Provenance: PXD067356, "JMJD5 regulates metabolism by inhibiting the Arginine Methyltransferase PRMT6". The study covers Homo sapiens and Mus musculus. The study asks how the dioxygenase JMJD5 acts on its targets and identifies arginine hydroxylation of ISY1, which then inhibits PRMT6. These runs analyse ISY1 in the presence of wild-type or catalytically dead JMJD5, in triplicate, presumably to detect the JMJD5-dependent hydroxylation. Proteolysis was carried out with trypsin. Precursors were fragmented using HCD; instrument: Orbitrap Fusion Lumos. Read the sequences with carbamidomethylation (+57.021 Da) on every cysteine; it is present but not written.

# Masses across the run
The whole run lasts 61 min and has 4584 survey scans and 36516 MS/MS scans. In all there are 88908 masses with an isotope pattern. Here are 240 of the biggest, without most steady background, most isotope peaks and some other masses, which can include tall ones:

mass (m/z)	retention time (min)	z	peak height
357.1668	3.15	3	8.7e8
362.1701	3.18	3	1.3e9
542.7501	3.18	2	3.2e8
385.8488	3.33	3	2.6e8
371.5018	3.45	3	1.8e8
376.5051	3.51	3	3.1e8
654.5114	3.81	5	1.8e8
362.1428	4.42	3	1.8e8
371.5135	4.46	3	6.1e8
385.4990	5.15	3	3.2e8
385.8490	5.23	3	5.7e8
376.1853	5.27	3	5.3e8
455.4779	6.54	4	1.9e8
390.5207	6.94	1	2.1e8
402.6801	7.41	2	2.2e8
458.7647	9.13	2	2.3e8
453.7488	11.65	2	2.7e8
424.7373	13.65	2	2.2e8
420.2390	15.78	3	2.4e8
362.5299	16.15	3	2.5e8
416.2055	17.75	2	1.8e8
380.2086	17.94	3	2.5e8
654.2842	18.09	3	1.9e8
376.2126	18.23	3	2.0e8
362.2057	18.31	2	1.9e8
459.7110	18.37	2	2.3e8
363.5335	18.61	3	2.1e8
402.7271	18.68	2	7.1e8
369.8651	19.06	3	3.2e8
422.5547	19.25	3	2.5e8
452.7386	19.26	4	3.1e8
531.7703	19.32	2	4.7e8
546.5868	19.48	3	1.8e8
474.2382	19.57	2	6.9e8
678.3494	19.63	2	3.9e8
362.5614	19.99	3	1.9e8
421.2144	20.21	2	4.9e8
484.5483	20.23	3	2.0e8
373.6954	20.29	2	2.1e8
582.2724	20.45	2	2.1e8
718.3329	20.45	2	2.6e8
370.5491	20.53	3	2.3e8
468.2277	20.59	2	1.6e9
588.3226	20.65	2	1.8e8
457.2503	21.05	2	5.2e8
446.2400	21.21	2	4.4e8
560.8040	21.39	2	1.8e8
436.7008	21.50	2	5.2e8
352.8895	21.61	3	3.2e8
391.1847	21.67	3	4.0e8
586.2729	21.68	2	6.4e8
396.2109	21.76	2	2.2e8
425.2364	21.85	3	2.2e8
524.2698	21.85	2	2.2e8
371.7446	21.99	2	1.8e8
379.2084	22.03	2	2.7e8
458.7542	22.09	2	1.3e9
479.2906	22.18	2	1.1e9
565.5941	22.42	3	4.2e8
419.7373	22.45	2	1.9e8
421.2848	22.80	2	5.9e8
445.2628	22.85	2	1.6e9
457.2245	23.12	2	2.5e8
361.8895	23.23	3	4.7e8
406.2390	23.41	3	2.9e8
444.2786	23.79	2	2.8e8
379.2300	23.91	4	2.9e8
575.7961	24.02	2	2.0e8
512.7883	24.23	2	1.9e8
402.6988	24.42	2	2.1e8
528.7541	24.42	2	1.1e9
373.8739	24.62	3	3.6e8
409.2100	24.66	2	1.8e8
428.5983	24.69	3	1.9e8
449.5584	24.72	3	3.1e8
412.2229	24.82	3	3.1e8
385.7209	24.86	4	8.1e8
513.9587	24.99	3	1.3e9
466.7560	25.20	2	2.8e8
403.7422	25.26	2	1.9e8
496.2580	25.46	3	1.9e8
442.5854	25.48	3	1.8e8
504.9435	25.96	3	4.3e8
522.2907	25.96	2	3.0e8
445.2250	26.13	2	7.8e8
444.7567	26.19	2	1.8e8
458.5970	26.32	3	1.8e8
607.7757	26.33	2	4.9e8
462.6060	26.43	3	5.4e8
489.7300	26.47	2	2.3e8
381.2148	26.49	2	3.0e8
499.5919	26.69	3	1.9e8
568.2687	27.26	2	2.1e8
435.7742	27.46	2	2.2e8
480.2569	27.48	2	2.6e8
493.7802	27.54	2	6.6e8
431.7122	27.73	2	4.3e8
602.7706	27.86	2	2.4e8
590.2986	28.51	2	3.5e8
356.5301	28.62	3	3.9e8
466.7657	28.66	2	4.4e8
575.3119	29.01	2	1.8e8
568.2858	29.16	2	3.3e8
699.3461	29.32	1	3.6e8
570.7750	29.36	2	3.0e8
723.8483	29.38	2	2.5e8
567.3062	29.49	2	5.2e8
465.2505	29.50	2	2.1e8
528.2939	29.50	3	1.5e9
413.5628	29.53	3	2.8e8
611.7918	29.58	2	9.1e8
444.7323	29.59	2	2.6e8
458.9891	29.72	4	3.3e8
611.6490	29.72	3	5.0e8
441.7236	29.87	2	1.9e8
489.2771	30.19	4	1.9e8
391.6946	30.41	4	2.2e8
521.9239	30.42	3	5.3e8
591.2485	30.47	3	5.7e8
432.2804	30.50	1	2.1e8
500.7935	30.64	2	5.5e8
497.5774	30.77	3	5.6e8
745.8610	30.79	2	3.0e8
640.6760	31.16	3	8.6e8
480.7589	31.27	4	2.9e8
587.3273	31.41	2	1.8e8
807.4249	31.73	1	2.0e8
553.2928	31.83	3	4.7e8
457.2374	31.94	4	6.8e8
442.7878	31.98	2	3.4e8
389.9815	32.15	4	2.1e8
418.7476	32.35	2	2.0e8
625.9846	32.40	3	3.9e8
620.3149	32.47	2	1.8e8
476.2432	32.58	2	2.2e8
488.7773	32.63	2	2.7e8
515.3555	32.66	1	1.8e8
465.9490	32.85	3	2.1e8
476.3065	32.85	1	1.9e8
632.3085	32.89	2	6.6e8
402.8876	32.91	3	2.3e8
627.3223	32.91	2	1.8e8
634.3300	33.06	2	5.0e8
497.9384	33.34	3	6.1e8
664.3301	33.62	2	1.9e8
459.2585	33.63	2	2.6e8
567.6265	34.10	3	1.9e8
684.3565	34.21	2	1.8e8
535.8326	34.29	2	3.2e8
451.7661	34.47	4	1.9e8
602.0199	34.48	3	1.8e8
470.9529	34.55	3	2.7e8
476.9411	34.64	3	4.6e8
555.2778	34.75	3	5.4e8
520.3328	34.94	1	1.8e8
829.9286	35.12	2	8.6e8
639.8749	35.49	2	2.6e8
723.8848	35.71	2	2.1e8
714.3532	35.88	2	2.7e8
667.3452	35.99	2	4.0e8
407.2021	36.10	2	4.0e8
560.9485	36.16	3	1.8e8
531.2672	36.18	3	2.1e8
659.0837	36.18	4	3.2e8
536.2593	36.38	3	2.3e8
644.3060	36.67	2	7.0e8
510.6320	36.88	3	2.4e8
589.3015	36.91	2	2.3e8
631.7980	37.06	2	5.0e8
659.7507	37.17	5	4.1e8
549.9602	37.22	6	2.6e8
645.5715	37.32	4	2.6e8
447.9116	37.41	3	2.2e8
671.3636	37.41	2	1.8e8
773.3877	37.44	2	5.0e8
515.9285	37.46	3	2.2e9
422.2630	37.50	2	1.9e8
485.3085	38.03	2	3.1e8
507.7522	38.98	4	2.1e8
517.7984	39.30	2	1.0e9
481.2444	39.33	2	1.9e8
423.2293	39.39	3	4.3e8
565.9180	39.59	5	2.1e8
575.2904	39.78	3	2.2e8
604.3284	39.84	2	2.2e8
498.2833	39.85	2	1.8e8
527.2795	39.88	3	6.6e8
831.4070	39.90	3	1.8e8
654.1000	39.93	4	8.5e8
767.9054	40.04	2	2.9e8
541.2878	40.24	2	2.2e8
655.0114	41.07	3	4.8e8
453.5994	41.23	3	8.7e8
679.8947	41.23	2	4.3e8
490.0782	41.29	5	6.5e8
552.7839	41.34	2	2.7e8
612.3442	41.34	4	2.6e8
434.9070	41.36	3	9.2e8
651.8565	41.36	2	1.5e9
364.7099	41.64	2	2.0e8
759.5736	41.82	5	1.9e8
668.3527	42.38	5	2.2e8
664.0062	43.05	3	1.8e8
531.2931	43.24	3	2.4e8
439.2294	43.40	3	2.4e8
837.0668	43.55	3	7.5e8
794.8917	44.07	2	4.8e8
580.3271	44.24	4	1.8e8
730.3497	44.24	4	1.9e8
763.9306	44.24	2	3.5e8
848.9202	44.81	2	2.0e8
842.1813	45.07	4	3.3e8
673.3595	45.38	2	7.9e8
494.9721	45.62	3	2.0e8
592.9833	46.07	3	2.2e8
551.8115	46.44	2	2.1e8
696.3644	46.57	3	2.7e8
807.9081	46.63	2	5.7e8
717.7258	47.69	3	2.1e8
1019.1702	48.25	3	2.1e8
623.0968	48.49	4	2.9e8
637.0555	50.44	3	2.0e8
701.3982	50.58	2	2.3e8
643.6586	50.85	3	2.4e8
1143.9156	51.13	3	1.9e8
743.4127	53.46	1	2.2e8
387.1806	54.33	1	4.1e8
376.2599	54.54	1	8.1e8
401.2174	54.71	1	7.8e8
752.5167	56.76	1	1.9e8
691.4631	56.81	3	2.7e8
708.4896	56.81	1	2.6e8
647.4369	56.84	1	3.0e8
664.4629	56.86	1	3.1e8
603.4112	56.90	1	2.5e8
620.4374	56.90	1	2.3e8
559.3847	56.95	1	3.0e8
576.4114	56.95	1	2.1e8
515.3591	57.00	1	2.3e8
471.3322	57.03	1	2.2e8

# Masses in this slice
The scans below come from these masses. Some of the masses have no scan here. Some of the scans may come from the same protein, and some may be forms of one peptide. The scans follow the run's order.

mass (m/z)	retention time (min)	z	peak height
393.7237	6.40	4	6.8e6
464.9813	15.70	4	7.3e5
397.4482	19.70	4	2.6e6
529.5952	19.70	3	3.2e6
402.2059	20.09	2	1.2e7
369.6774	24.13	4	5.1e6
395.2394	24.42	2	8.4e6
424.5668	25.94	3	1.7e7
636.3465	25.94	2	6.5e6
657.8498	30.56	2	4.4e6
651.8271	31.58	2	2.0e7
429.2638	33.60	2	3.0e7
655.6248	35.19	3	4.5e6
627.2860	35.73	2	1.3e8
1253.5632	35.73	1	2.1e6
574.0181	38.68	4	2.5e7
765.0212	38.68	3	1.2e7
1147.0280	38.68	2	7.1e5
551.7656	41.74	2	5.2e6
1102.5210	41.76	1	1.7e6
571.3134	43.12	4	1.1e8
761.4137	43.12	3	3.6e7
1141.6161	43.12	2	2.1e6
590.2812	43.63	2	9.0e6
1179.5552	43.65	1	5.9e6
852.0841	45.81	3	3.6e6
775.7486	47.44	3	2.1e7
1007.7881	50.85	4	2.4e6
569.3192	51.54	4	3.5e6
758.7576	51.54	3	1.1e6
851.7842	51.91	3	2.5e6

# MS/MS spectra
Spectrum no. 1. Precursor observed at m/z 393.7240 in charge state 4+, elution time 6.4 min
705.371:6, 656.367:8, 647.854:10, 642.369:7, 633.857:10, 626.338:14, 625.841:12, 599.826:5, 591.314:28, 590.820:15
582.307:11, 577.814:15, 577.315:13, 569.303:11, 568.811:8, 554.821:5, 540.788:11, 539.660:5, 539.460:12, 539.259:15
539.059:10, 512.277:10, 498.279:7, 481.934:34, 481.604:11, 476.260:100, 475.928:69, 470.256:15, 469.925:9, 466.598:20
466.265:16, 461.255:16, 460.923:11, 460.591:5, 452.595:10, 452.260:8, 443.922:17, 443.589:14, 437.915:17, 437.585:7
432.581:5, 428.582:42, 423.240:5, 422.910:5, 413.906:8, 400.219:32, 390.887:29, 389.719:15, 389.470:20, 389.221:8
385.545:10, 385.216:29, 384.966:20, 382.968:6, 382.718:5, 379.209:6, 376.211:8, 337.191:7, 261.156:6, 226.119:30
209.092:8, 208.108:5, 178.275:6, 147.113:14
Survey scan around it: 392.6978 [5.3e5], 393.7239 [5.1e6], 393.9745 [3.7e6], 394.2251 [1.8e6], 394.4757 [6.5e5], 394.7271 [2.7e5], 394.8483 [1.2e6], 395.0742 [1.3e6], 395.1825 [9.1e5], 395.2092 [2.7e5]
Labelled peaks: y1+ = 147.113, y2+ = 261.156, b6++ = 337.191, b11++ = 599.826, b11+++ = 400.219, b12++ = 656.367, b12+++ = 437.915, b13+++ = 475.928, b9-NH3++ = 512.277, b10-NH3++ = 540.788, b11-H2O++ = 590.820, b11-NH3++ = 591.314, b12-NH3++ = 647.854, parent-H2O++++ = 389.221, parent-NH3++++ = 389.470, parent-NH3++++ 13C = 389.719, b13+++ 13C = 476.260
Match: GTTRTRPRNGTLNK
Confidence in the match: medium
Protein: Scaffold protein ILK (ILK, Q13418), if the peptide is right

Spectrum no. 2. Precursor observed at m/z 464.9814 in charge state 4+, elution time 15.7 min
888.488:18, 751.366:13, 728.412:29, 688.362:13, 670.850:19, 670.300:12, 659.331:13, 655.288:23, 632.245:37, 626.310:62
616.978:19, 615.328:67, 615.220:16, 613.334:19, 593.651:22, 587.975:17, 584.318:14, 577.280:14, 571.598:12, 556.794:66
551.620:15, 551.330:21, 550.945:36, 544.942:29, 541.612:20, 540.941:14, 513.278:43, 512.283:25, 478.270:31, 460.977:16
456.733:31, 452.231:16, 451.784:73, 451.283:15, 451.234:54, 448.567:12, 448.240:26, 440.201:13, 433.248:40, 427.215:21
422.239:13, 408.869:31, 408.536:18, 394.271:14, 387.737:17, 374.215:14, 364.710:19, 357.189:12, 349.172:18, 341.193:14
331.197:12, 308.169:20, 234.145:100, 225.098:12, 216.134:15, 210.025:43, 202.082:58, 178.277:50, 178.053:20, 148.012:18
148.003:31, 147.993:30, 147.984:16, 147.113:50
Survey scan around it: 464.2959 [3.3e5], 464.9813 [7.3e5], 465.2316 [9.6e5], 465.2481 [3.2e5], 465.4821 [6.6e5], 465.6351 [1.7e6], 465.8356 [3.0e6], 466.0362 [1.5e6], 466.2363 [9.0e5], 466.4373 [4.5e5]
Labelled peaks: y1+ = 147.113, y2+ = 234.145, y7+ = 888.488, y8++ = 513.278, y9++ = 556.794, y10++ = 613.334, y11++ = 670.850, b4+ = 357.189, b6+ = 632.245, y2-H2O+ = 216.134, b6-NH3+ = 615.220
Match: KGGNCDLSHQERLQSK
Confidence in the match: high
Protein: Kinetochore-associated protein DSN1 homolog (DSN1, Q9H410)
Probably mixed in: SNLHAM[Oxidation]IK, 2+, precursor 465.25. Ions: b2+ = 202.082, y4+ = 478.270, y5+ = 615.328, b6+ = 670.300, y6+ = 728.412

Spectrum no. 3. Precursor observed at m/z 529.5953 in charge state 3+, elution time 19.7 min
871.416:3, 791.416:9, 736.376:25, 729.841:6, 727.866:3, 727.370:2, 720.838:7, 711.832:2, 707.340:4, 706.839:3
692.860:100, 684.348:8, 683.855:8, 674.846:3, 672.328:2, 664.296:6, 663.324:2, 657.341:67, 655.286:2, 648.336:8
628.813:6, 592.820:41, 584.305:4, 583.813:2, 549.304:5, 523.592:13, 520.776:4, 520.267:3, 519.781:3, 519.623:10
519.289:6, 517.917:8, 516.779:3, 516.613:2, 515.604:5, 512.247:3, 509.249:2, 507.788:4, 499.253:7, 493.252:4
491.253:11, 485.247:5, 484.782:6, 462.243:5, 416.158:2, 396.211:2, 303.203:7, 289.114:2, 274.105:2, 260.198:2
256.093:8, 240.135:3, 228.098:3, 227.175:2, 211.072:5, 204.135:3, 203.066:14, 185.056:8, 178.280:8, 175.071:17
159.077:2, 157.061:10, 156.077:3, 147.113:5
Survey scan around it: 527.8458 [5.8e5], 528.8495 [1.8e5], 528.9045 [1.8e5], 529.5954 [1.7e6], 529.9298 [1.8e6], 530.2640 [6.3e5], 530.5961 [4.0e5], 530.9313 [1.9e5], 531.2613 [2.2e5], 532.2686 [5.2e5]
Labelled peaks: y1+ = 147.113, y2+ = 260.198, y8++ = 484.782, y9++ = 549.304, y10++ = 592.820, y11++ = 657.341, y12++ = 692.860, y12+++ = 462.243, y13++ = 736.376, y13+++ = 491.253, b2+ = 203.066, b3+ = 274.105, b12++ = 664.296, b13++ = 720.838, y10-H2O++ = 583.813, y10-NH3++ = 584.305, y11-H2O++ = 648.336, y12-H2O++ = 683.855, y12-NH3++ = 684.348, y13-H2O++ = 727.370, y13-NH3++ = 727.866, b2-H2O+ = 185.056, b3-H2O+ = 256.093, b12-H2O++ = 655.286, b13-H2O++ = 711.832, a2+ = 175.071, parent-H2O+++ = 523.592, int SA = 159.077
Match: N[Deamidated]SAESEGMRRAHIK
Confidence in the match: high
Protein: Xaa-Pro aminopeptidase 1 (XPNPEP1, Q9NQW7)

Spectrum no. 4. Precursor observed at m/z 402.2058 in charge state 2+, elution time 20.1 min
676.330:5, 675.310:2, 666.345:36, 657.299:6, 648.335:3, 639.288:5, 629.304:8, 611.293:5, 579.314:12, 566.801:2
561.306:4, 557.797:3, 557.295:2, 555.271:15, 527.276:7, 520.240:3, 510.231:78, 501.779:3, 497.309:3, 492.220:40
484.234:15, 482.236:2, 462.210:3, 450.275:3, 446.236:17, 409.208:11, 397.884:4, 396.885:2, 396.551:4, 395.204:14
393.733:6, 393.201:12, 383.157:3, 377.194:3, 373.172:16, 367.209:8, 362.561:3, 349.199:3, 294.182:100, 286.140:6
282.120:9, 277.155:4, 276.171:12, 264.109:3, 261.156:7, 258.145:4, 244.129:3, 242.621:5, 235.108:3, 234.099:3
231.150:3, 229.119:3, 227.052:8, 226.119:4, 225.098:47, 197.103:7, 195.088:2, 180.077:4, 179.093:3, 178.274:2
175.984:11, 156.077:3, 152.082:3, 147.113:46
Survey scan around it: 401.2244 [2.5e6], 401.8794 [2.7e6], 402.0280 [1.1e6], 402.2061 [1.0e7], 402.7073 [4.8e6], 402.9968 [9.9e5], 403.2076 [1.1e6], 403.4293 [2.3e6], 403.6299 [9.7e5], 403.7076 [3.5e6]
Labelled peaks: y1+ = 147.113, y2+ = 294.182, y3+ = 409.208, y5+ = 579.314, y6+ = 666.345, b2+ = 225.098, b3+ = 282.120, b4+ = 395.204, b5+ = 510.231, b6+ = 657.299, y2-H2O+ = 276.171, y2-NH3+ = 277.155, y5-H2O+ = 561.306, y6-H2O+ = 648.335, b3-H2O+ = 264.109, b4-H2O+ = 377.194, b5-H2O+ = 492.220, b6-H2O+ = 639.288, a2+ = 197.103, a4+ = 367.209, a5+ = 482.236, a6+ = 629.304, parent-H2O++ = 393.201, int ID = 229.119, int SGI = 258.145, int GID = 286.140, int SGID = 373.172
Match: HSGIDFK
Confidence in the match: high
Protein: Scaffold protein ILK (ILK, Q13418)

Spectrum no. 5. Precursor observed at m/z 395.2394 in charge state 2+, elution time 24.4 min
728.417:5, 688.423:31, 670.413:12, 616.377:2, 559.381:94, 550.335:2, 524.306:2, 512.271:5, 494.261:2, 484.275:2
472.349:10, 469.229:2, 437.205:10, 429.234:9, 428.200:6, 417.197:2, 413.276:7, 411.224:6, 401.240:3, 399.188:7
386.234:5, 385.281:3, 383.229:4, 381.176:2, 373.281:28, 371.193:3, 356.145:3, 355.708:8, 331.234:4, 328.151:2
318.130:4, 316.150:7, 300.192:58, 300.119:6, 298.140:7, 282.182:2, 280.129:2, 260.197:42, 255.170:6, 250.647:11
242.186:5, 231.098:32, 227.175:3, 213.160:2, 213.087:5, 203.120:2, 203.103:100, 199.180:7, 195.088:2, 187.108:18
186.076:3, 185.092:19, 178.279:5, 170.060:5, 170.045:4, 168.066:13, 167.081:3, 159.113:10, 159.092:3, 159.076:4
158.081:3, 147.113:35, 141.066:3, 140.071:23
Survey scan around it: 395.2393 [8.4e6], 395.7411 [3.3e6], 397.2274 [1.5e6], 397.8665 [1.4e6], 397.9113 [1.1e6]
Labelled peaks: y1+ = 147.113, y2+ = 260.197, y3+ = 373.281, y4+ = 472.349, y5+ = 559.381, y6+ = 688.423, b2+ = 231.098, b3+ = 318.130, b4+ = 417.197, y2-H2O+ = 242.186, y6-H2O+ = 670.413, b2-H2O+ = 213.087, b3-H2O+ = 300.119, b4-H2O+ = 399.188, b5-H2O+ = 512.271, a2+ = 203.103, parent-H2O++ = 386.234, int SV-CO = 159.113, int SV = 187.108, int LI-CO = 199.180, int VL = 213.160, int LI = 227.175, int SVL-H2O = 282.182, int ESV-H2O = 298.140, int SVL = 300.192, int ESV = 316.150, int SVLI = 413.276, int ESVL = 429.234
Match: TESVLIK
Confidence in the match: high
Protein: Symplekin (SYMPK, Q92797)

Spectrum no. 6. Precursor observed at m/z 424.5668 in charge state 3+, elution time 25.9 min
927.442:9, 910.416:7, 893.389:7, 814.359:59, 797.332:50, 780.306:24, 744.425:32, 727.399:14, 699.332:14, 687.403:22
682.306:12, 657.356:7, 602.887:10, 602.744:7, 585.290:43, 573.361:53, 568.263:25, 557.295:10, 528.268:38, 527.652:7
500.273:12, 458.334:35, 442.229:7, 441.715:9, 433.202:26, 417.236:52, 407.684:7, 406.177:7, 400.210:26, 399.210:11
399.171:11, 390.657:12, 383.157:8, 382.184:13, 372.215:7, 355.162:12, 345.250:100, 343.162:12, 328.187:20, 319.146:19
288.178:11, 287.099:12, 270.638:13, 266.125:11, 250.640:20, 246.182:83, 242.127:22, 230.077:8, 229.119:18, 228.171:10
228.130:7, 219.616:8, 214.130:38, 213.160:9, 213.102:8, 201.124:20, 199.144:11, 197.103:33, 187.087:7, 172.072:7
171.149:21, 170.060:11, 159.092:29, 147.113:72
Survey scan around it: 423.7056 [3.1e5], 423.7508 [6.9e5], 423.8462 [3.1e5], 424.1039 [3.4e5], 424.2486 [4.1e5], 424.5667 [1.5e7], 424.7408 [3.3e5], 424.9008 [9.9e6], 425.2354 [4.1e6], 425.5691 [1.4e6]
Labelled peaks: y1+ = 147.113, y2+ = 246.182, y3+ = 345.250, y4+ = 458.334, y5+ = 573.361, y6+ = 687.403, y7+ = 744.425, b2+ = 214.130, b3+ = 400.210, b4+ = 528.268, b5+ = 585.290, b6+ = 699.332, b7+ = 814.359, b7++ = 407.684, b8+ = 927.442, y2-H2O+ = 228.171, y7-NH3+ = 727.399, b2-NH3+ = 197.103, b5-NH3+ = 568.263, b6-NH3+ = 682.306, b7-NH3+ = 797.332, b7-NH3++ = 399.171, b8-NH3+ = 910.416, a3+ = 372.215, a4+ = 500.273, a5+ = 557.295, int VV-CO = 171.149, int GN = 172.072, int VV = 199.144, int DI-CO = 201.124, int IV = 213.160, int DI = 229.119, int ND = 230.077, int GND = 287.099, int DIV = 328.187, int NDI = 343.162, int NDIV = 442.229, imm(W) = 159.092
Match: GRWQGNDIVVK
Confidence in the match: high
Protein: Scaffold protein ILK (ILK, Q13418)

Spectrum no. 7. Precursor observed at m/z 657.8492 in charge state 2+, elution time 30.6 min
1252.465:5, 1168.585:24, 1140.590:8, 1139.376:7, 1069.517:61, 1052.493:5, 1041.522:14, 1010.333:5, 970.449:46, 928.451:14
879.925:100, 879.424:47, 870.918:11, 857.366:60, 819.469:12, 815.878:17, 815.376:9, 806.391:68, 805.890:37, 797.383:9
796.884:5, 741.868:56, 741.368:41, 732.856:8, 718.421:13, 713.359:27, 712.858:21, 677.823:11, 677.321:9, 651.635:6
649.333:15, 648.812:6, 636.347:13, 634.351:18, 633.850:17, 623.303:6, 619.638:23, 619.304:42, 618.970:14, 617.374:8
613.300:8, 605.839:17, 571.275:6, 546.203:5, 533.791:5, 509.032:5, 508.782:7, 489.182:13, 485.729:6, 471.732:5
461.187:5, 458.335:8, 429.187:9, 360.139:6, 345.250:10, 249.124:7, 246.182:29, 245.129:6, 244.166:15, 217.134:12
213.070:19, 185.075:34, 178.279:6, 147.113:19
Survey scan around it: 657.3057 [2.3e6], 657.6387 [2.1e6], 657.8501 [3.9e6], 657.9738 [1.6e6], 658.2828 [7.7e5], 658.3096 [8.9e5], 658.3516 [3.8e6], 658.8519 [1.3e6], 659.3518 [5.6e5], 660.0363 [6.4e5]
Labelled peaks: y1+ = 147.113, y2+ = 246.182, y3+ = 345.250, y4+ = 458.335, b4+ = 571.275, b7+ = 857.366, b7++ = 429.187, b8+ = 970.449, b8++ = 485.729, b9+ = 1069.517, b10+ = 1168.585, b9-NH3+ = 1052.493, a9+ = 1041.522, a10+ = 1140.590, parent-NH3++ = 649.333
Match: [Carbamyl]-GRWQGNDIVVK
Confidence in the match: very low
Protein: Scaffold protein ILK (ILK, Q13418), if the peptide is right

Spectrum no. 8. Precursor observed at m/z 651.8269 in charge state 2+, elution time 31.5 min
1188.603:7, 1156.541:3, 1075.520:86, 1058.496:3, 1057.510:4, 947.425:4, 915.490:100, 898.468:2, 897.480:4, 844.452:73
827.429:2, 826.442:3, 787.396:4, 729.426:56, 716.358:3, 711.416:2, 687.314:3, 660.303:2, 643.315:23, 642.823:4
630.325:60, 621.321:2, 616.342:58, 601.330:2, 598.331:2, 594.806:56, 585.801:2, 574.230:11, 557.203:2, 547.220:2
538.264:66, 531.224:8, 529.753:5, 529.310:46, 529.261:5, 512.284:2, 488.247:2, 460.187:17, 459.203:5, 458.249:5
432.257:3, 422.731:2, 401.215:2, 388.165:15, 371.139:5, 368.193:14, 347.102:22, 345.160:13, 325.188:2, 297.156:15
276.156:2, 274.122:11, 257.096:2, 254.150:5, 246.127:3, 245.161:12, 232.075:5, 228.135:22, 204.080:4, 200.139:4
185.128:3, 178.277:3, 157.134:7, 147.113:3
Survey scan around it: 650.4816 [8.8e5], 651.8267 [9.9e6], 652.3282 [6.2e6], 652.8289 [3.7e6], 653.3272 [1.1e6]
Labelled peaks: y1+ = 147.113, y2+ = 276.156, y3+ = 432.257, y4+ = 529.310, y5+ = 616.342, y6+ = 729.426, y7+ = 844.452, y7++ = 422.731, y8+ = 915.490, y8++ = 458.249, y9+ = 1075.520, y9++ = 538.264, y10+ = 1188.603, y10++ = 594.806, b2+ = 228.135, b3+ = 388.165, b4+ = 459.203, b5+ = 574.230, b6+ = 687.314, b10+ = 1156.541, y4-NH3+ = 512.284, y5-H2O+ = 598.331, y6-H2O+ = 711.416, y7-H2O+ = 826.442, y7-NH3+ = 827.429, y8-H2O+ = 897.480, y8-NH3+ = 898.468, y9-H2O+ = 1057.510, y9-NH3+ = 1058.496, y9-H2O++ = 529.261, y9-NH3++ = 529.753, y10-H2O++ = 585.801, a2+ = 200.139, parent-H2O++ = 642.823, parent-NH3++ = 643.315, int CA-CO = 204.080, int CA = 232.075, int LC-CO = 246.127, int LC = 274.122, int LCA = 345.160, int CAD = 347.102, int LCAD = 460.187
Match: [Carbamyl]-ALCADLSPREK
Confidence in the match: medium
Protein: Xaa-Pro aminopeptidase 1 (XPNPEP1, Q9NQW7), if the peptide is right

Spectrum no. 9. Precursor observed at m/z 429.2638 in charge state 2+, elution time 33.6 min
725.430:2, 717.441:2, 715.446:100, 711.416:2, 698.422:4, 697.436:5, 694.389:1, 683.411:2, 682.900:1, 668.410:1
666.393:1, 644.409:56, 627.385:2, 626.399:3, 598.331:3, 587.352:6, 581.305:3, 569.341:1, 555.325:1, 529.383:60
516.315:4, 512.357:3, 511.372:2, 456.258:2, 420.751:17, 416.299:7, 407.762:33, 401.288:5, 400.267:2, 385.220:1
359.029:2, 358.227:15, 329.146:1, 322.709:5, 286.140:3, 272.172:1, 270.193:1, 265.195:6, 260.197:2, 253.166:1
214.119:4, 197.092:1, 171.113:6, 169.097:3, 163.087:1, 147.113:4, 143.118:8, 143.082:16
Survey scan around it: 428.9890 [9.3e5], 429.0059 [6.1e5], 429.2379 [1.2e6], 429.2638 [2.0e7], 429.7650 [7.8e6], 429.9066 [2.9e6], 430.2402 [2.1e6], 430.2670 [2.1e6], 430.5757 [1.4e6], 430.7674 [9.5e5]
Labelled peaks: y1+ = 147.113, y2+ = 260.197, y3+ = 416.299, y4+ = 529.383, y4++ = 265.195, y5+ = 644.409, y5++ = 322.709, y6+ = 715.446, y6++ = 358.227, b1+ = 143.082, b2+ = 214.119, b3+ = 329.146, b5+ = 598.331, b6+ = 711.416, y4-H2O+ = 511.372, y4-NH3+ = 512.357, y5-H2O+ = 626.399, y5-NH3+ = 627.385, y6-H2O+ = 697.436, y6-NH3+ = 698.422, b5-NH3+ = 581.305, b6-NH3+ = 694.389, parent-NH3++ = 420.751, int LR = 270.193, int DLR = 385.220, int ADLR = 456.258
Match: [Carbamyl]-VADLRLK
Confidence in the match: low
Protein: Xaa-Pro aminopeptidase 1 (XPNPEP1, Q9NQW7), if the peptide is right

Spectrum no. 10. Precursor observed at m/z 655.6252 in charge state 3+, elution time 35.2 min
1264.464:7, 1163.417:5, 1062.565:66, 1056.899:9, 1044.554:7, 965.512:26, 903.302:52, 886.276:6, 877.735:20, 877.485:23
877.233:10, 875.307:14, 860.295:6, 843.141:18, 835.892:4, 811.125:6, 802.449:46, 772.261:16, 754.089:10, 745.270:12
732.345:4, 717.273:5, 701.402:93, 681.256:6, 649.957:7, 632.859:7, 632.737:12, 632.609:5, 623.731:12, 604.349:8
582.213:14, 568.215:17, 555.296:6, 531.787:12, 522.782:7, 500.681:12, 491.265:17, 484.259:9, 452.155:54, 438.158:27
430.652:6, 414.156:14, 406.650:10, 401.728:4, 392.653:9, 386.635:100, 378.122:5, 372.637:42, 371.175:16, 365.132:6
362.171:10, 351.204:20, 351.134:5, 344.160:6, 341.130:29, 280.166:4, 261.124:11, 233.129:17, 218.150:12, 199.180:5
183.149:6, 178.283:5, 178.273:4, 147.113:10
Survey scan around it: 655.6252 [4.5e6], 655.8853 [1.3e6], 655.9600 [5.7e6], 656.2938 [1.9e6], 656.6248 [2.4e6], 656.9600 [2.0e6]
Labelled peaks: y1+ = 147.113, y2+ = 218.150, y4+ = 491.265, y5+ = 604.349, y6+ = 701.402, y6++ = 351.204, y7+ = 802.449, y7++ = 401.728, y8+ = 965.512, y9+ = 1062.565, y9++ = 531.787, b5+ = 772.261, b5++ = 386.635, b6+ = 903.302, b6++ = 452.155, b7++ = 500.681, b8+ = 1163.417, b8++ = 582.213, b9+ = 1264.464, b9++ = 632.737, y9-H2O+ = 1044.554, y9-H2O++ = 522.782, b5-NH3++ = 378.122, b6-NH3+ = 886.276, b9-H2O++ = 623.731, a6+ = 875.307, int PY-CO = 233.129, int PY = 261.124, int PYT-H2O = 344.160, int PYT = 362.171, int PIC = 371.175, int PICI = 484.259, int PICIA = 555.296
Match: [Carbamyl]-DHRCCMPYTPICIAK
Confidence in the match: medium
Protein: Xaa-Pro aminopeptidase 1 (XPNPEP1, Q9NQW7), if the peptide is right

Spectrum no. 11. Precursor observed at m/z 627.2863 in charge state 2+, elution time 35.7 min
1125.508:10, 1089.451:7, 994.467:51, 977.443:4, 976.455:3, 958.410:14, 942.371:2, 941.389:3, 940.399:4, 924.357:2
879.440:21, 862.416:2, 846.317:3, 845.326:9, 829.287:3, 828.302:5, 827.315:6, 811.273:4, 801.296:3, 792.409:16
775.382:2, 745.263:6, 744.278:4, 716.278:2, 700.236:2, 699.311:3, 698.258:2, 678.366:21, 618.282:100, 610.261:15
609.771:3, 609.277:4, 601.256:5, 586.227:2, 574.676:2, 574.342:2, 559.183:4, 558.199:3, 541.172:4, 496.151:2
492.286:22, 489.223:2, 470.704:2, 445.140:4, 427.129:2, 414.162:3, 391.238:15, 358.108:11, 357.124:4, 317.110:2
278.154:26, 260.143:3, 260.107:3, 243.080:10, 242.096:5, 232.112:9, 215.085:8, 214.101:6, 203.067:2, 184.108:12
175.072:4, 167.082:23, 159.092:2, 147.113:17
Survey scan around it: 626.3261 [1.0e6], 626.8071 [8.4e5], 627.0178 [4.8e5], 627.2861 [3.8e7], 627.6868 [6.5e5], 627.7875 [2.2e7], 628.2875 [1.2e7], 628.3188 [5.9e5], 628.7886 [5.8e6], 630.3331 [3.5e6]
Labelled peaks: y1+ = 147.113, y2+ = 278.154, y3+ = 391.238, y4+ = 492.286, y5+ = 678.366, y6+ = 792.409, y7+ = 879.440, y8+ = 994.467, y9+ = 1125.508, b2+ = 260.107, y2-H2O+ = 260.143, y6-NH3+ = 775.382, y7-NH3+ = 862.416, y8-H2O+ = 976.455, y8-NH3+ = 977.443, y8-NH3++ = 489.223, b2-H2O+ = 242.096, b2-NH3+ = 243.080, b3-H2O+ = 357.124, b3-NH3+ = 358.108, b4-NH3+ = 445.140, b5-H2O+ = 558.199, b5-NH3+ = 559.183, b6-H2O+ = 744.278, b6-NH3+ = 745.263, b7-H2O+ = 845.326, b7-NH3+ = 846.317, b8-H2O+ = 958.410, b9-H2O+ = 1089.451, a2+ = 232.112, parent-H2O++ = 618.282, int DS-CO = 175.072, int DS = 203.067, int DSN = 317.110, imm(W) = 159.092
Match: QMDSNWTLMK
Confidence in the match: high
Protein: Xaa-Pro aminopeptidase 1 (XPNPEP1, Q9NQW7)

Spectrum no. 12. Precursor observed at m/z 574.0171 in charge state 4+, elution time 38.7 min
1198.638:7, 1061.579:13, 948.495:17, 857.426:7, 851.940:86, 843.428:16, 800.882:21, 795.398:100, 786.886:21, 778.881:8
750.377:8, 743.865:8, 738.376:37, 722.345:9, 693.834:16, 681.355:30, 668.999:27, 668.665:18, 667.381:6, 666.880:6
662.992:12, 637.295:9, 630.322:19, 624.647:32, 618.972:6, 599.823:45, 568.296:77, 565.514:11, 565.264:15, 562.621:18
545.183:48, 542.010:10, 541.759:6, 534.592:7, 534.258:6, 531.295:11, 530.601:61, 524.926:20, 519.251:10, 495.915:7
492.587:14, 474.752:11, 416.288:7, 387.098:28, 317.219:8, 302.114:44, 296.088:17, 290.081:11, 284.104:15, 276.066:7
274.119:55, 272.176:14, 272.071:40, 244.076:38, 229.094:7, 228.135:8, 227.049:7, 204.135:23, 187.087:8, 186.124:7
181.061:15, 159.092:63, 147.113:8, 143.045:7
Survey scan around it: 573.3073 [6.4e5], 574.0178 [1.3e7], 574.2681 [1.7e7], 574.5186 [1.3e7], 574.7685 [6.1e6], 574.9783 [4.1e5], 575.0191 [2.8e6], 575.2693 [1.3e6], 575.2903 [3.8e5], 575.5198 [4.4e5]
Labelled peaks: y1+ = 147.113, y2+ = 204.135, y3+ = 317.219, y4+ = 416.288, y8+ = 948.495, y8++ = 474.752, y9+ = 1061.579, y9++ = 531.295, y10+ = 1198.638, y10++ = 599.823, y11++ = 681.355, y12++ = 738.376, y12+++ = 492.587, y13++ = 795.398, y13+++ = 530.601, y14++ = 851.940, y14+++ = 568.296, y15+++ = 630.322, y16+++ = 668.665, y17++++ = 541.759, b2+ = 290.081, y2-H2O+ = 186.124, y13-NH3++ = 786.886, y14-NH3++ = 843.428, b2-H2O+ = 272.071, b3-H2O+ = 387.098, int LN = 228.135, int NN = 229.094, int DW-CO = 274.119, int CD = 276.066, int DW = 302.114, imm(W) = 159.092, y17++++ 13C = 542.010, y16+++ 13C = 668.999
Match: ECDWLNNYHLTCRDVIGK
Confidence in the match: high
Protein: Xaa-Pro aminopeptidase 1 (XPNPEP1, Q9NQW7)

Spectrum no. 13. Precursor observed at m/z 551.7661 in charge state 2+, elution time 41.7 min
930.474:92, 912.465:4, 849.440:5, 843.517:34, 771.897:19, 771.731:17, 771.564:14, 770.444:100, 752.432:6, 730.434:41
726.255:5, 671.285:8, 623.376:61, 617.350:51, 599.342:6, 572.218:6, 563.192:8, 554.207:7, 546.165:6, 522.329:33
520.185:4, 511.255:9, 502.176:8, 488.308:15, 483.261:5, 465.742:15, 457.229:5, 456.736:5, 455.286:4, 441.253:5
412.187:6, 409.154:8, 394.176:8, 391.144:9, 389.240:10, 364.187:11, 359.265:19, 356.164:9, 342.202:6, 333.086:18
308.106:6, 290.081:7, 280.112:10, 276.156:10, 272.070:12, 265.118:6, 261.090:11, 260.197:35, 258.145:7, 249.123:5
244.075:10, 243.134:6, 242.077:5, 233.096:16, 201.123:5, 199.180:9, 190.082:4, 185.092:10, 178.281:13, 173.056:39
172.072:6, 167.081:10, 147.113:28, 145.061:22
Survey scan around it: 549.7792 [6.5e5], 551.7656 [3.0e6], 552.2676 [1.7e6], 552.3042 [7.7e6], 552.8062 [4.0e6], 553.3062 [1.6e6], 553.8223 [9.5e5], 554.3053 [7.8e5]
Labelled peaks: y1+ = 147.113, y2+ = 260.197, y3+ = 359.265, y4+ = 522.329, y5+ = 623.376, y6+ = 770.444, y7+ = 930.474, y7++ = 465.742, b1+ = 173.056, b2+ = 333.086, y6-H2O+ = 752.432, y7-H2O+ = 912.465, y7-H2O++ = 456.736, y7-NH3++ = 457.229, b4-H2O+ = 563.192, b5-H2O+ = 726.255, a1+ = 145.061, int FT = 249.123, int TY = 265.118, int CF-CO = 280.112, int CF = 308.106, int TYV = 364.187, int CFT-H2O = 391.144, int FTY-H2O = 394.176, int CFT = 409.154, int FTY = 412.187, int FTYV = 511.255, int CFTY = 572.218
Match: [Carbamyl]-ECFTYVLK
Confidence in the match: fairly high
Protein: Xaa-Pro aminopeptidase 1 (XPNPEP1, Q9NQW7)

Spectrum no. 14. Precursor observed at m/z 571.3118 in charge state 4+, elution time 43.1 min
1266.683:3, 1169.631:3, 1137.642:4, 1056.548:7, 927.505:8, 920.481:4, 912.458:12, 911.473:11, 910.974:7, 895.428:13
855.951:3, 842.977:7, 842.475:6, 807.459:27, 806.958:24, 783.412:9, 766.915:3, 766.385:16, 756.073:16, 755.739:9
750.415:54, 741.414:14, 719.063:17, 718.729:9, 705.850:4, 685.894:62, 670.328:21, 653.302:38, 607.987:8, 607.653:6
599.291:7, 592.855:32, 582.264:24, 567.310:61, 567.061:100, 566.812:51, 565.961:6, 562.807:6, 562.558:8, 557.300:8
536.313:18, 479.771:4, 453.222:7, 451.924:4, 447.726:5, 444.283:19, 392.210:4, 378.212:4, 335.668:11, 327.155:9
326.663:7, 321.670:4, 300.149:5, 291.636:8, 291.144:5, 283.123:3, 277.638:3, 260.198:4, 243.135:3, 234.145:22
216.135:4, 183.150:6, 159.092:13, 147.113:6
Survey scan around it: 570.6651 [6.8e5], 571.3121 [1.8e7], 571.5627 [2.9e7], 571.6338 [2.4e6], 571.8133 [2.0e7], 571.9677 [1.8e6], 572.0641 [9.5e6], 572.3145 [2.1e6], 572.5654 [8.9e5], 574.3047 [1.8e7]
Labelled peaks: y1+ = 147.113, y2+ = 234.145, y4+ = 444.283, y8++ = 479.771, y9++ = 536.313, y10++ = 592.855, y11++ = 685.894, y12++ = 750.415, y13++ = 806.958, y14++ = 842.475, y18+++ = 718.729, b5+ = 599.291, b5++ = 300.149, b6+ = 670.328, b6++ = 335.668, b7+ = 783.412, b7++ = 392.210, b8+ = 912.458, b14++ = 855.951, y2-H2O+ = 216.135, y12-H2O++ = 741.414, b4-NH3+ = 453.222, b5-NH3+ = 582.264, b5-H2O++ = 291.144, b5-NH3++ = 291.636, b6-NH3+ = 653.302, b6-H2O++ = 326.663, b6-NH3++ = 327.155, b7-NH3+ = 766.385, b8-NH3+ = 895.428, b8-H2O++ = 447.726, b15-H2O++ = 910.974, b15-NH3++ = 911.473, parent-H2O++++ = 566.812, parent-NH3++++ = 567.061, int LE = 243.135, imm(W) = 159.092, parent-NH3++++ 13C = 567.310, y18+++ 13C = 719.063, y13++ 13C = 807.459, y14++ 13C = 842.977
Match: QGRQEALEWLIRETQPISK
Confidence in the match: high
Protein: Xaa-Pro aminopeptidase 1 (XPNPEP1, Q9NQW7)

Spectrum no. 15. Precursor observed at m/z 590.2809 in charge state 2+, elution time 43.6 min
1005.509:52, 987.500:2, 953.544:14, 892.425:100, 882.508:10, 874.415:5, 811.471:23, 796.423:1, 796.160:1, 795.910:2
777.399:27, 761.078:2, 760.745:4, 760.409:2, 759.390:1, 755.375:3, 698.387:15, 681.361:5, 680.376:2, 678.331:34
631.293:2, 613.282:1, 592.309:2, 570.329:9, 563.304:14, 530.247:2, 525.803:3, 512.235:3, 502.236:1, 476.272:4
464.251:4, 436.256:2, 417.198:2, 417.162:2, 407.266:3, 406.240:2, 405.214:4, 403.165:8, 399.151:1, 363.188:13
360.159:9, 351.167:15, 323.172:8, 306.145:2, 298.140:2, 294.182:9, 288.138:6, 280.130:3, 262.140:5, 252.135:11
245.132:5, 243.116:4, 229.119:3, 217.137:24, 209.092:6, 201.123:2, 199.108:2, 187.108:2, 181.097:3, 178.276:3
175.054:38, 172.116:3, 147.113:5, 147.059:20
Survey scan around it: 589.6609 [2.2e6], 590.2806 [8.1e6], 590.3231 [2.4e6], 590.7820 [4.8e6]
Labelled peaks: y1+ = 147.113, y2+ = 262.140, y3+ = 363.188, y4+ = 476.272, y5+ = 563.304, y6+ = 678.331, y7+ = 777.399, y8+ = 892.425, y9+ = 1005.509, b1+ = 175.054, b2+ = 288.138, b3+ = 403.165, b4+ = 502.236, y7-H2O+ = 759.390, y8-H2O+ = 874.415, y9-H2O+ = 987.500, a1+ = 147.059, int SL = 201.123, int ID = 229.119, int DVDS = 417.162, int DSLT = 417.198
Match: [Carbamyl]-MIDVDSLTDK
Confidence in the match: fairly high
Protein: Xaa-Pro aminopeptidase 1 (XPNPEP1, Q9NQW7)

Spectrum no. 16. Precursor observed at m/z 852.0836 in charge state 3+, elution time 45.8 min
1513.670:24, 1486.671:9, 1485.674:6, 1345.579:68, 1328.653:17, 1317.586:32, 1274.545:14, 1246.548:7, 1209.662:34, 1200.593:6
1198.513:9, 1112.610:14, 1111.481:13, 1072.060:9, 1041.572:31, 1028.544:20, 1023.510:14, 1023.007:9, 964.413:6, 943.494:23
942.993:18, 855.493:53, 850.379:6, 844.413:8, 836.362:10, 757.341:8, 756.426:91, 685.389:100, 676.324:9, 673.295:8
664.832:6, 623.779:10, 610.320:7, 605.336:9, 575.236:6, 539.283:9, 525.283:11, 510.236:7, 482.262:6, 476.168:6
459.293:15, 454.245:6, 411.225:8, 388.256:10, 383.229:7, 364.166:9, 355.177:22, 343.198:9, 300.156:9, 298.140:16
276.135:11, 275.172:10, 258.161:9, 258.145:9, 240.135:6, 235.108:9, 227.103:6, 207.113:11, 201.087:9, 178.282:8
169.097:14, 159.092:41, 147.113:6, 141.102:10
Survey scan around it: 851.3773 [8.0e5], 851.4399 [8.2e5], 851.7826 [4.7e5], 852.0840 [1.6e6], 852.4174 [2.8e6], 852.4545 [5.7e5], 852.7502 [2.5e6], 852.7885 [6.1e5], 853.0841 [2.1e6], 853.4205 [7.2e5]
Labelled peaks: y1+ = 147.113, y2+ = 275.172, y3+ = 388.256, y4+ = 459.293, y6+ = 685.389, y6++ = 343.198, y7+ = 756.426, y8+ = 855.493, y9+ = 1041.572, y10+ = 1112.610, y11+ = 1209.662, y11++ = 605.336, y17++ = 942.993, y18++ = 1023.007, b2+ = 235.108, b4+ = 510.236, b9+ = 1111.481, b10+ = 1274.545, b11+ = 1345.579, b11++ = 673.295, b13+ = 1513.670, b13++ = 757.341, b14++ = 850.379, y2-NH3+ = 258.145, b3-H2O+ = 364.166, a2+ = 207.113, a10+ = 1246.548, a11+ = 1317.586, a13+ = 1485.674, int AP-CO = 141.102, int AP = 169.097, int EA = 201.087, int PE = 227.103, int APA = 240.135, int FQ = 276.135, int APE = 298.140, int PAW = 355.177, int PEAL = 411.225, int PAWV = 454.245, int PAWVA = 525.283, int PEALQ = 539.283, int PGRMYA = 676.324, imm(W) = 159.092, y17++ 13C = 943.494, y18++ 13C = 1023.510, a13+ 13C = 1486.671
Match: FSFQCPGRMYAPAWVAPEALQK
Confidence in the match: high
Protein: Scaffold protein ILK (ILK, Q13418)

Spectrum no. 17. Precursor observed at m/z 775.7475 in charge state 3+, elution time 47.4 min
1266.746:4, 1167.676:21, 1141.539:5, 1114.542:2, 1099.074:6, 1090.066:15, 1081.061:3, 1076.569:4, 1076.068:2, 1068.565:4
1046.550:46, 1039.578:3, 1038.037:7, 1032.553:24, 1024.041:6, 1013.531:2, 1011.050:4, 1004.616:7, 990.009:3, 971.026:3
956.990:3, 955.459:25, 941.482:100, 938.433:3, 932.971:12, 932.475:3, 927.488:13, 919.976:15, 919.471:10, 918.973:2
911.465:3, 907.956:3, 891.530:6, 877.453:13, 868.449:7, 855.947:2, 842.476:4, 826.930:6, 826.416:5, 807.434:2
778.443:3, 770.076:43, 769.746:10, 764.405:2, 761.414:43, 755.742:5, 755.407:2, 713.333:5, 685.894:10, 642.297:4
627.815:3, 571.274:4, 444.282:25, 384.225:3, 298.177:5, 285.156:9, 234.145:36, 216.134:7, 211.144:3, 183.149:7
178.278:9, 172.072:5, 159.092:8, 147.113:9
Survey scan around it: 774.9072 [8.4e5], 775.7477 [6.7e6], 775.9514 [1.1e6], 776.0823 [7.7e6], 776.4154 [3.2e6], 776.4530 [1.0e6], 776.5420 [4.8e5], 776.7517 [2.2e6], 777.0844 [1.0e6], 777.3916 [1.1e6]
Against scan 14, this peptide measures about 43.00 Da heavier. The peaks in common include scan 14's y1+, y2+, y4+, y11++ and y14++. Shifted by that mass, divided by the ion's charge: that scan's b5+ to 642.297, b6+ to 713.333, b7+ to 826.416, b8+ to 955.459, b14++ to 877.453.
Labelled peaks: y1+ = 147.113, y2+ = 234.145, y4+ = 444.282, y11++ = 685.894, y14++ = 842.476, y16++ = 971.026, b1+ = 172.072, b5+ = 642.297, b6+ = 713.333, b7+ = 826.416, b8+ = 955.459, b9+ = 1141.539, b9++ = 571.274, b10++ = 627.815, b13++ = 826.930, b14++ = 877.453, b15++ = 941.482, b16++ = 990.009, b17++ = 1046.550, b18++ = 1090.066, y2-H2O+ = 216.134, y10-NH3+ = 1167.676, b8-NH3+ = 938.433, b14-H2O++ = 868.449, b15-H2O++ = 932.475, b15-NH3++ = 932.971, b17-NH3++ = 1038.037, b18-H2O++ = 1081.061, parent-H2O+++ = 769.746, parent-NH3+++ = 770.076, int PI-CO = 183.149, int PI = 211.144, int PIS = 298.177, imm(W) = 159.092
Match: [Carbamyl]-QGRQEALEWLIRETQPISK
Confidence in the match: medium
Protein: Xaa-Pro aminopeptidase 1 (XPNPEP1, Q9NQW7), if the peptide is right

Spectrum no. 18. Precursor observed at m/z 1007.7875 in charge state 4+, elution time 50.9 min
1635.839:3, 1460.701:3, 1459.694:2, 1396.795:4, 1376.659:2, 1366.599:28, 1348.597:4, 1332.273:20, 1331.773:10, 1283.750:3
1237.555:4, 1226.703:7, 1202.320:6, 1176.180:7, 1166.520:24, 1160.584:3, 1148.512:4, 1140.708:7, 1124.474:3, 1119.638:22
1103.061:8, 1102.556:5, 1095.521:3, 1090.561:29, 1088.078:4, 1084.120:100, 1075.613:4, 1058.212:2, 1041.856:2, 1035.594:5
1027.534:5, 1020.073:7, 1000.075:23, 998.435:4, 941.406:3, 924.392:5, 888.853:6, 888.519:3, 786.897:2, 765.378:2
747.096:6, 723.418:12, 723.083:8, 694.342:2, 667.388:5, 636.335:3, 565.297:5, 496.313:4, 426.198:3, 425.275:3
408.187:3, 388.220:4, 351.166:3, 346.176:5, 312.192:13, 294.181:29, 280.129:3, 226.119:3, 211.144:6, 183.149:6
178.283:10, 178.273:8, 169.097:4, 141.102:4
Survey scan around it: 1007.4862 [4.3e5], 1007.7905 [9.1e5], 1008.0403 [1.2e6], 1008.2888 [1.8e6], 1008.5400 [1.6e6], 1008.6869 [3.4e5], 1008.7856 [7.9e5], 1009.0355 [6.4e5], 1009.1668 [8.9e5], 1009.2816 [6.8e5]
Labelled peaks: y10+ = 1140.708, y18++ = 1000.075, y19++ = 1035.594, y20++ = 1084.120, y20+++ = 723.083, y21++ = 1119.638, y22++ = 1176.180, y23++ = 1226.703, y25++ = 1331.773, b5+ = 426.198, b7+ = 636.335, b8+ = 765.378, b11+ = 1124.474, b12+ = 1237.555, b13+ = 1366.599, y20-NH3++ = 1075.613, b3-H2O+ = 280.129, b4-H2O+ = 351.166, b5-H2O+ = 408.187, b13-H2O+ = 1348.597, int AP-CO = 141.102, int AP = 169.097, int PL-CO = 183.149, int PL = 211.144, int PQ = 226.119, int PLT-H2O = 294.181, int PLT = 312.192, int PLTL = 425.275, int PLTLA = 496.313, int PAGPLE = 565.297, y20+++ 13C = 723.418, y25++ 13C = 1332.273
Match: EAPAGPLEEDDLEPLTLAPAPAPRPPQDLIGLRLAQEK
Confidence in the match: fairly high
Protein: Symplekin (SYMPK, Q92797)

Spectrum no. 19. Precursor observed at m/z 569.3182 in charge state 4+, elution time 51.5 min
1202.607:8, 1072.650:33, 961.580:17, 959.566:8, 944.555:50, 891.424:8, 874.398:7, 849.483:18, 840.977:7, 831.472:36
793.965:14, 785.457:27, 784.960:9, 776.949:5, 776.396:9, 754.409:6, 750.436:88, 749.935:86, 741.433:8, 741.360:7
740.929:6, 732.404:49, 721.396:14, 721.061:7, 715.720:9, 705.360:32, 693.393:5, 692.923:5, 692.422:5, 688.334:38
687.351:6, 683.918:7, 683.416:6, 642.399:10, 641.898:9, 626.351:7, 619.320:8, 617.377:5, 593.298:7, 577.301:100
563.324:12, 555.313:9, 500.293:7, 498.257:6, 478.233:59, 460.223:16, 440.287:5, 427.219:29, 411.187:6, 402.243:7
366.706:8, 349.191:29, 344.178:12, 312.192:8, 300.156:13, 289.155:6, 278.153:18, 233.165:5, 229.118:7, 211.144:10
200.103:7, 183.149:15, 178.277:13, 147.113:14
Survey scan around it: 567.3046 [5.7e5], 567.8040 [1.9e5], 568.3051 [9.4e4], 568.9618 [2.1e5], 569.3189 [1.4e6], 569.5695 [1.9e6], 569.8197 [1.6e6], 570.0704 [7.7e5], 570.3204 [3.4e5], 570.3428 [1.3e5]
Labelled peaks: y1+ = 147.113, y2+ = 278.153, y3+ = 349.191, y4+ = 478.233, y5+ = 577.301, y5++ = 289.155, y6+ = 705.360, y7+ = 776.396, y8+ = 891.424, y11+ = 1202.607, y19+++ = 721.061, b5+ = 617.377, b6+ = 732.404, b6++ = 366.706, b7+ = 831.472, b8+ = 944.555, b9+ = 1072.650, b11++ = 641.898, b12++ = 692.422, b13++ = 749.935, b13+++ = 500.293, b14++ = 785.457, b15++ = 849.483, y4-H2O+ = 460.223, y6-H2O+ = 687.351, y6-NH3+ = 688.334, y6-H2O++ = 344.178, y8-NH3+ = 874.398, y11-NH3++ = 593.298, b12-H2O++ = 683.416, b13-H2O++ = 740.929, b15-NH3++ = 840.977, a2+ = 233.165, int PL-CO = 183.149, int AQ = 200.103, int PL = 211.144, int VE = 229.118, int VEA = 300.156, int PLT = 312.192, int PLTD = 427.219, int KPLT = 440.287, int PLTDA = 498.257, b11++ 13C = 642.399, b12-H2O++ 13C = 683.918, b12++ 13C = 692.923, y19+++ 13C = 721.396, b13-H2O++ 13C = 741.433, b13++ 13C = 750.436
Match: IFRLSDVLKPLTDAQVEAMK
Confidence in the match: high
Protein: Symplekin (SYMPK, Q92797)

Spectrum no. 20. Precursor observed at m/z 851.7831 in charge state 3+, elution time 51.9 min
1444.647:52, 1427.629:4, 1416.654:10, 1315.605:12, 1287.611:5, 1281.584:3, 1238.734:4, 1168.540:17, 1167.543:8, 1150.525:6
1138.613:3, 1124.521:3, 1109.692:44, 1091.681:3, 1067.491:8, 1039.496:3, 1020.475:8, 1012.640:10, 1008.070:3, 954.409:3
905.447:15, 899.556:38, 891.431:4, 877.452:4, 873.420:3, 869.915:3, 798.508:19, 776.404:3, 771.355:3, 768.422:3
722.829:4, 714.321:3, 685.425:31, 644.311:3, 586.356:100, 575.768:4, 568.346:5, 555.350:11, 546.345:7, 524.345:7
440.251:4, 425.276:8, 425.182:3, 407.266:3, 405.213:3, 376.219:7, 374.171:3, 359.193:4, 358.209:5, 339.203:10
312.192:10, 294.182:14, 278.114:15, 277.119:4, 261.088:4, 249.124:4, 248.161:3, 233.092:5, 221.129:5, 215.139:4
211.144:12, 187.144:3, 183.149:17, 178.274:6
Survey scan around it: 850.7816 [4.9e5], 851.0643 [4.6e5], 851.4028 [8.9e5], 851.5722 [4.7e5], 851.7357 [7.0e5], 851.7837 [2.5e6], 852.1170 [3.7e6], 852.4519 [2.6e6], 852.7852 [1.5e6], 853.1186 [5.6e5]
Labelled peaks: y2+ = 248.161, y3+ = 376.219, y5+ = 586.356, y6+ = 685.425, y7+ = 798.508, y8+ = 899.556, y9+ = 1012.640, y10+ = 1109.692, y10++ = 555.350, y11+ = 1238.734, y18++ = 1008.070, y20++ = 1138.613, b2+ = 278.114, b3+ = 425.182, b8+ = 954.409, b9+ = 1067.491, b10+ = 1168.540, b11+ = 1315.605, b12+ = 1444.647, b12++ = 722.829, b13++ = 771.355, y3-H2O+ = 358.209, y3-NH3+ = 359.193, y5-H2O+ = 568.346, y10-H2O+ = 1091.681, y10-H2O++ = 546.345, b2-NH3+ = 261.088, b10-H2O+ = 1150.525, b10-H2O++ = 575.768, b12-NH3+ = 1427.629, b12-NH3++ = 714.321, b15-NH3++ = 869.915, a9+ = 1039.496, a11+ = 1287.611, a12+ = 1416.654, int PL-CO = 183.149, int LT-CO = 187.144, int PL = 211.144, int LT = 215.139, int TF-CO = 221.129, int TF = 249.124, int FE = 277.119, int PLT-H2O = 294.182, int PLT = 312.192, int PIQ = 339.203, int FEP = 374.171, int PLTL = 425.276, int PIQT = 440.251, int PLTLV = 524.345
Match: YNFNN[Deamidated]RGSLTFEPLTLVPIQTK
Confidence in the match: medium
Could also be: YNFN[Deamidated]NRGSLTFEPLTLVPIQTK [very low]
Same sequence; the site is what is uncertain.
Protein: Xaa-Pro aminopeptidase 1 (XPNPEP1, Q9NQW7)

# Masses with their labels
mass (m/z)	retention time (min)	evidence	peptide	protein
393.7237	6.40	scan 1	GTTRTRPRNGTLNK (uncertain)	ILK, if the peptide is right
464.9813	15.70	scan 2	KGGNCDLSHQERLQSK	DSN1
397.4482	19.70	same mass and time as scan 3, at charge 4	N[Deamidated]SAESEGMRRAHIK	XPNPEP1
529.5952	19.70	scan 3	N[Deamidated]SAESEGMRRAHIK	XPNPEP1
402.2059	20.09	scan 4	HSGIDFK	ILK
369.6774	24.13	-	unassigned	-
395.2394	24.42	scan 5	TESVLIK	SYMPK
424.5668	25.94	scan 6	GRWQGNDIVVK	ILK
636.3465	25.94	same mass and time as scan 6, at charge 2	GRWQGNDIVVK	ILK
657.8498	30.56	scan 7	[Carbamyl]-GRWQGNDIVVK (only a guess)	ILK, if the peptide is right
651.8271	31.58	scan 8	[Carbamyl]-ALCADLSPREK (uncertain)	XPNPEP1, if the peptide is right
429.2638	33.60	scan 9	[Carbamyl]-VADLRLK (uncertain)	XPNPEP1, if the peptide is right
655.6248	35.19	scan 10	[Carbamyl]-DHRCCMPYTPICIAK (uncertain)	XPNPEP1, if the peptide is right
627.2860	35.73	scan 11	QMDSNWTLMK	XPNPEP1
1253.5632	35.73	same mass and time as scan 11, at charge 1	QMDSNWTLMK	XPNPEP1
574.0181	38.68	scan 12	ECDWLNNYHLTCRDVIGK	XPNPEP1
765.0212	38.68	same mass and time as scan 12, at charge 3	ECDWLNNYHLTCRDVIGK	XPNPEP1
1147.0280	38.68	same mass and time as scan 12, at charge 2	ECDWLNNYHLTCRDVIGK	XPNPEP1
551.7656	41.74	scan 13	[Carbamyl]-ECFTYVLK	XPNPEP1
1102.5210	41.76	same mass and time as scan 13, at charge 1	[Carbamyl]-ECFTYVLK	XPNPEP1
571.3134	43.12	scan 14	QGRQEALEWLIRETQPISK	XPNPEP1
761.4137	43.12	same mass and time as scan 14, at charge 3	QGRQEALEWLIRETQPISK	XPNPEP1
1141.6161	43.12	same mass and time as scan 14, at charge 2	QGRQEALEWLIRETQPISK	XPNPEP1
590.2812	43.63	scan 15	[Carbamyl]-MIDVDSLTDK	XPNPEP1
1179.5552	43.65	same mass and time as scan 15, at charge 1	[Carbamyl]-MIDVDSLTDK	XPNPEP1
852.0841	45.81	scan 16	FSFQCPGRMYAPAWVAPEALQK	ILK
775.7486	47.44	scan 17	[Carbamyl]-QGRQEALEWLIRETQPISK (uncertain)	XPNPEP1, if the peptide is right
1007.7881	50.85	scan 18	EAPAGPLEEDDLEPLTLAPAPAPRPPQDLIGLRLAQEK	SYMPK
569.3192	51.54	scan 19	IFRLSDVLKPLTDAQVEAMK	SYMPK
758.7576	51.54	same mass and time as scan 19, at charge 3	IFRLSDVLKPLTDAQVEAMK	SYMPK
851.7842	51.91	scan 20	YNFNN[Deamidated]RGSLTFEPLTLVPIQTK (site uncertain)	XPNPEP1

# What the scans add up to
- Scans 3, 11, 12, 13, 14, 15 and 20: 7 peptides of Xaa-Pro aminopeptidase 1 (XPNPEP1, Q9NQW7). These scans cover residues 85-94, 323-336, 442-449, 549-598 and 603-621 of its 623 residues. Scans 8, 9, 10 and 17 may belong here too.
- Scans 4, 6 and 16: 3 peptides of Scaffold protein ILK (ILK, Q13418). These scans cover residues 185-191, 210-220 and 342-363 of its 452 residues. Scans 1 and 7 may belong here too.
- Scans 5, 18 and 19: 3 peptides of Symplekin (SYMPK, Q92797). These scans cover residues 484-490, 543-562 and 1110-1147 of its 1274 residues.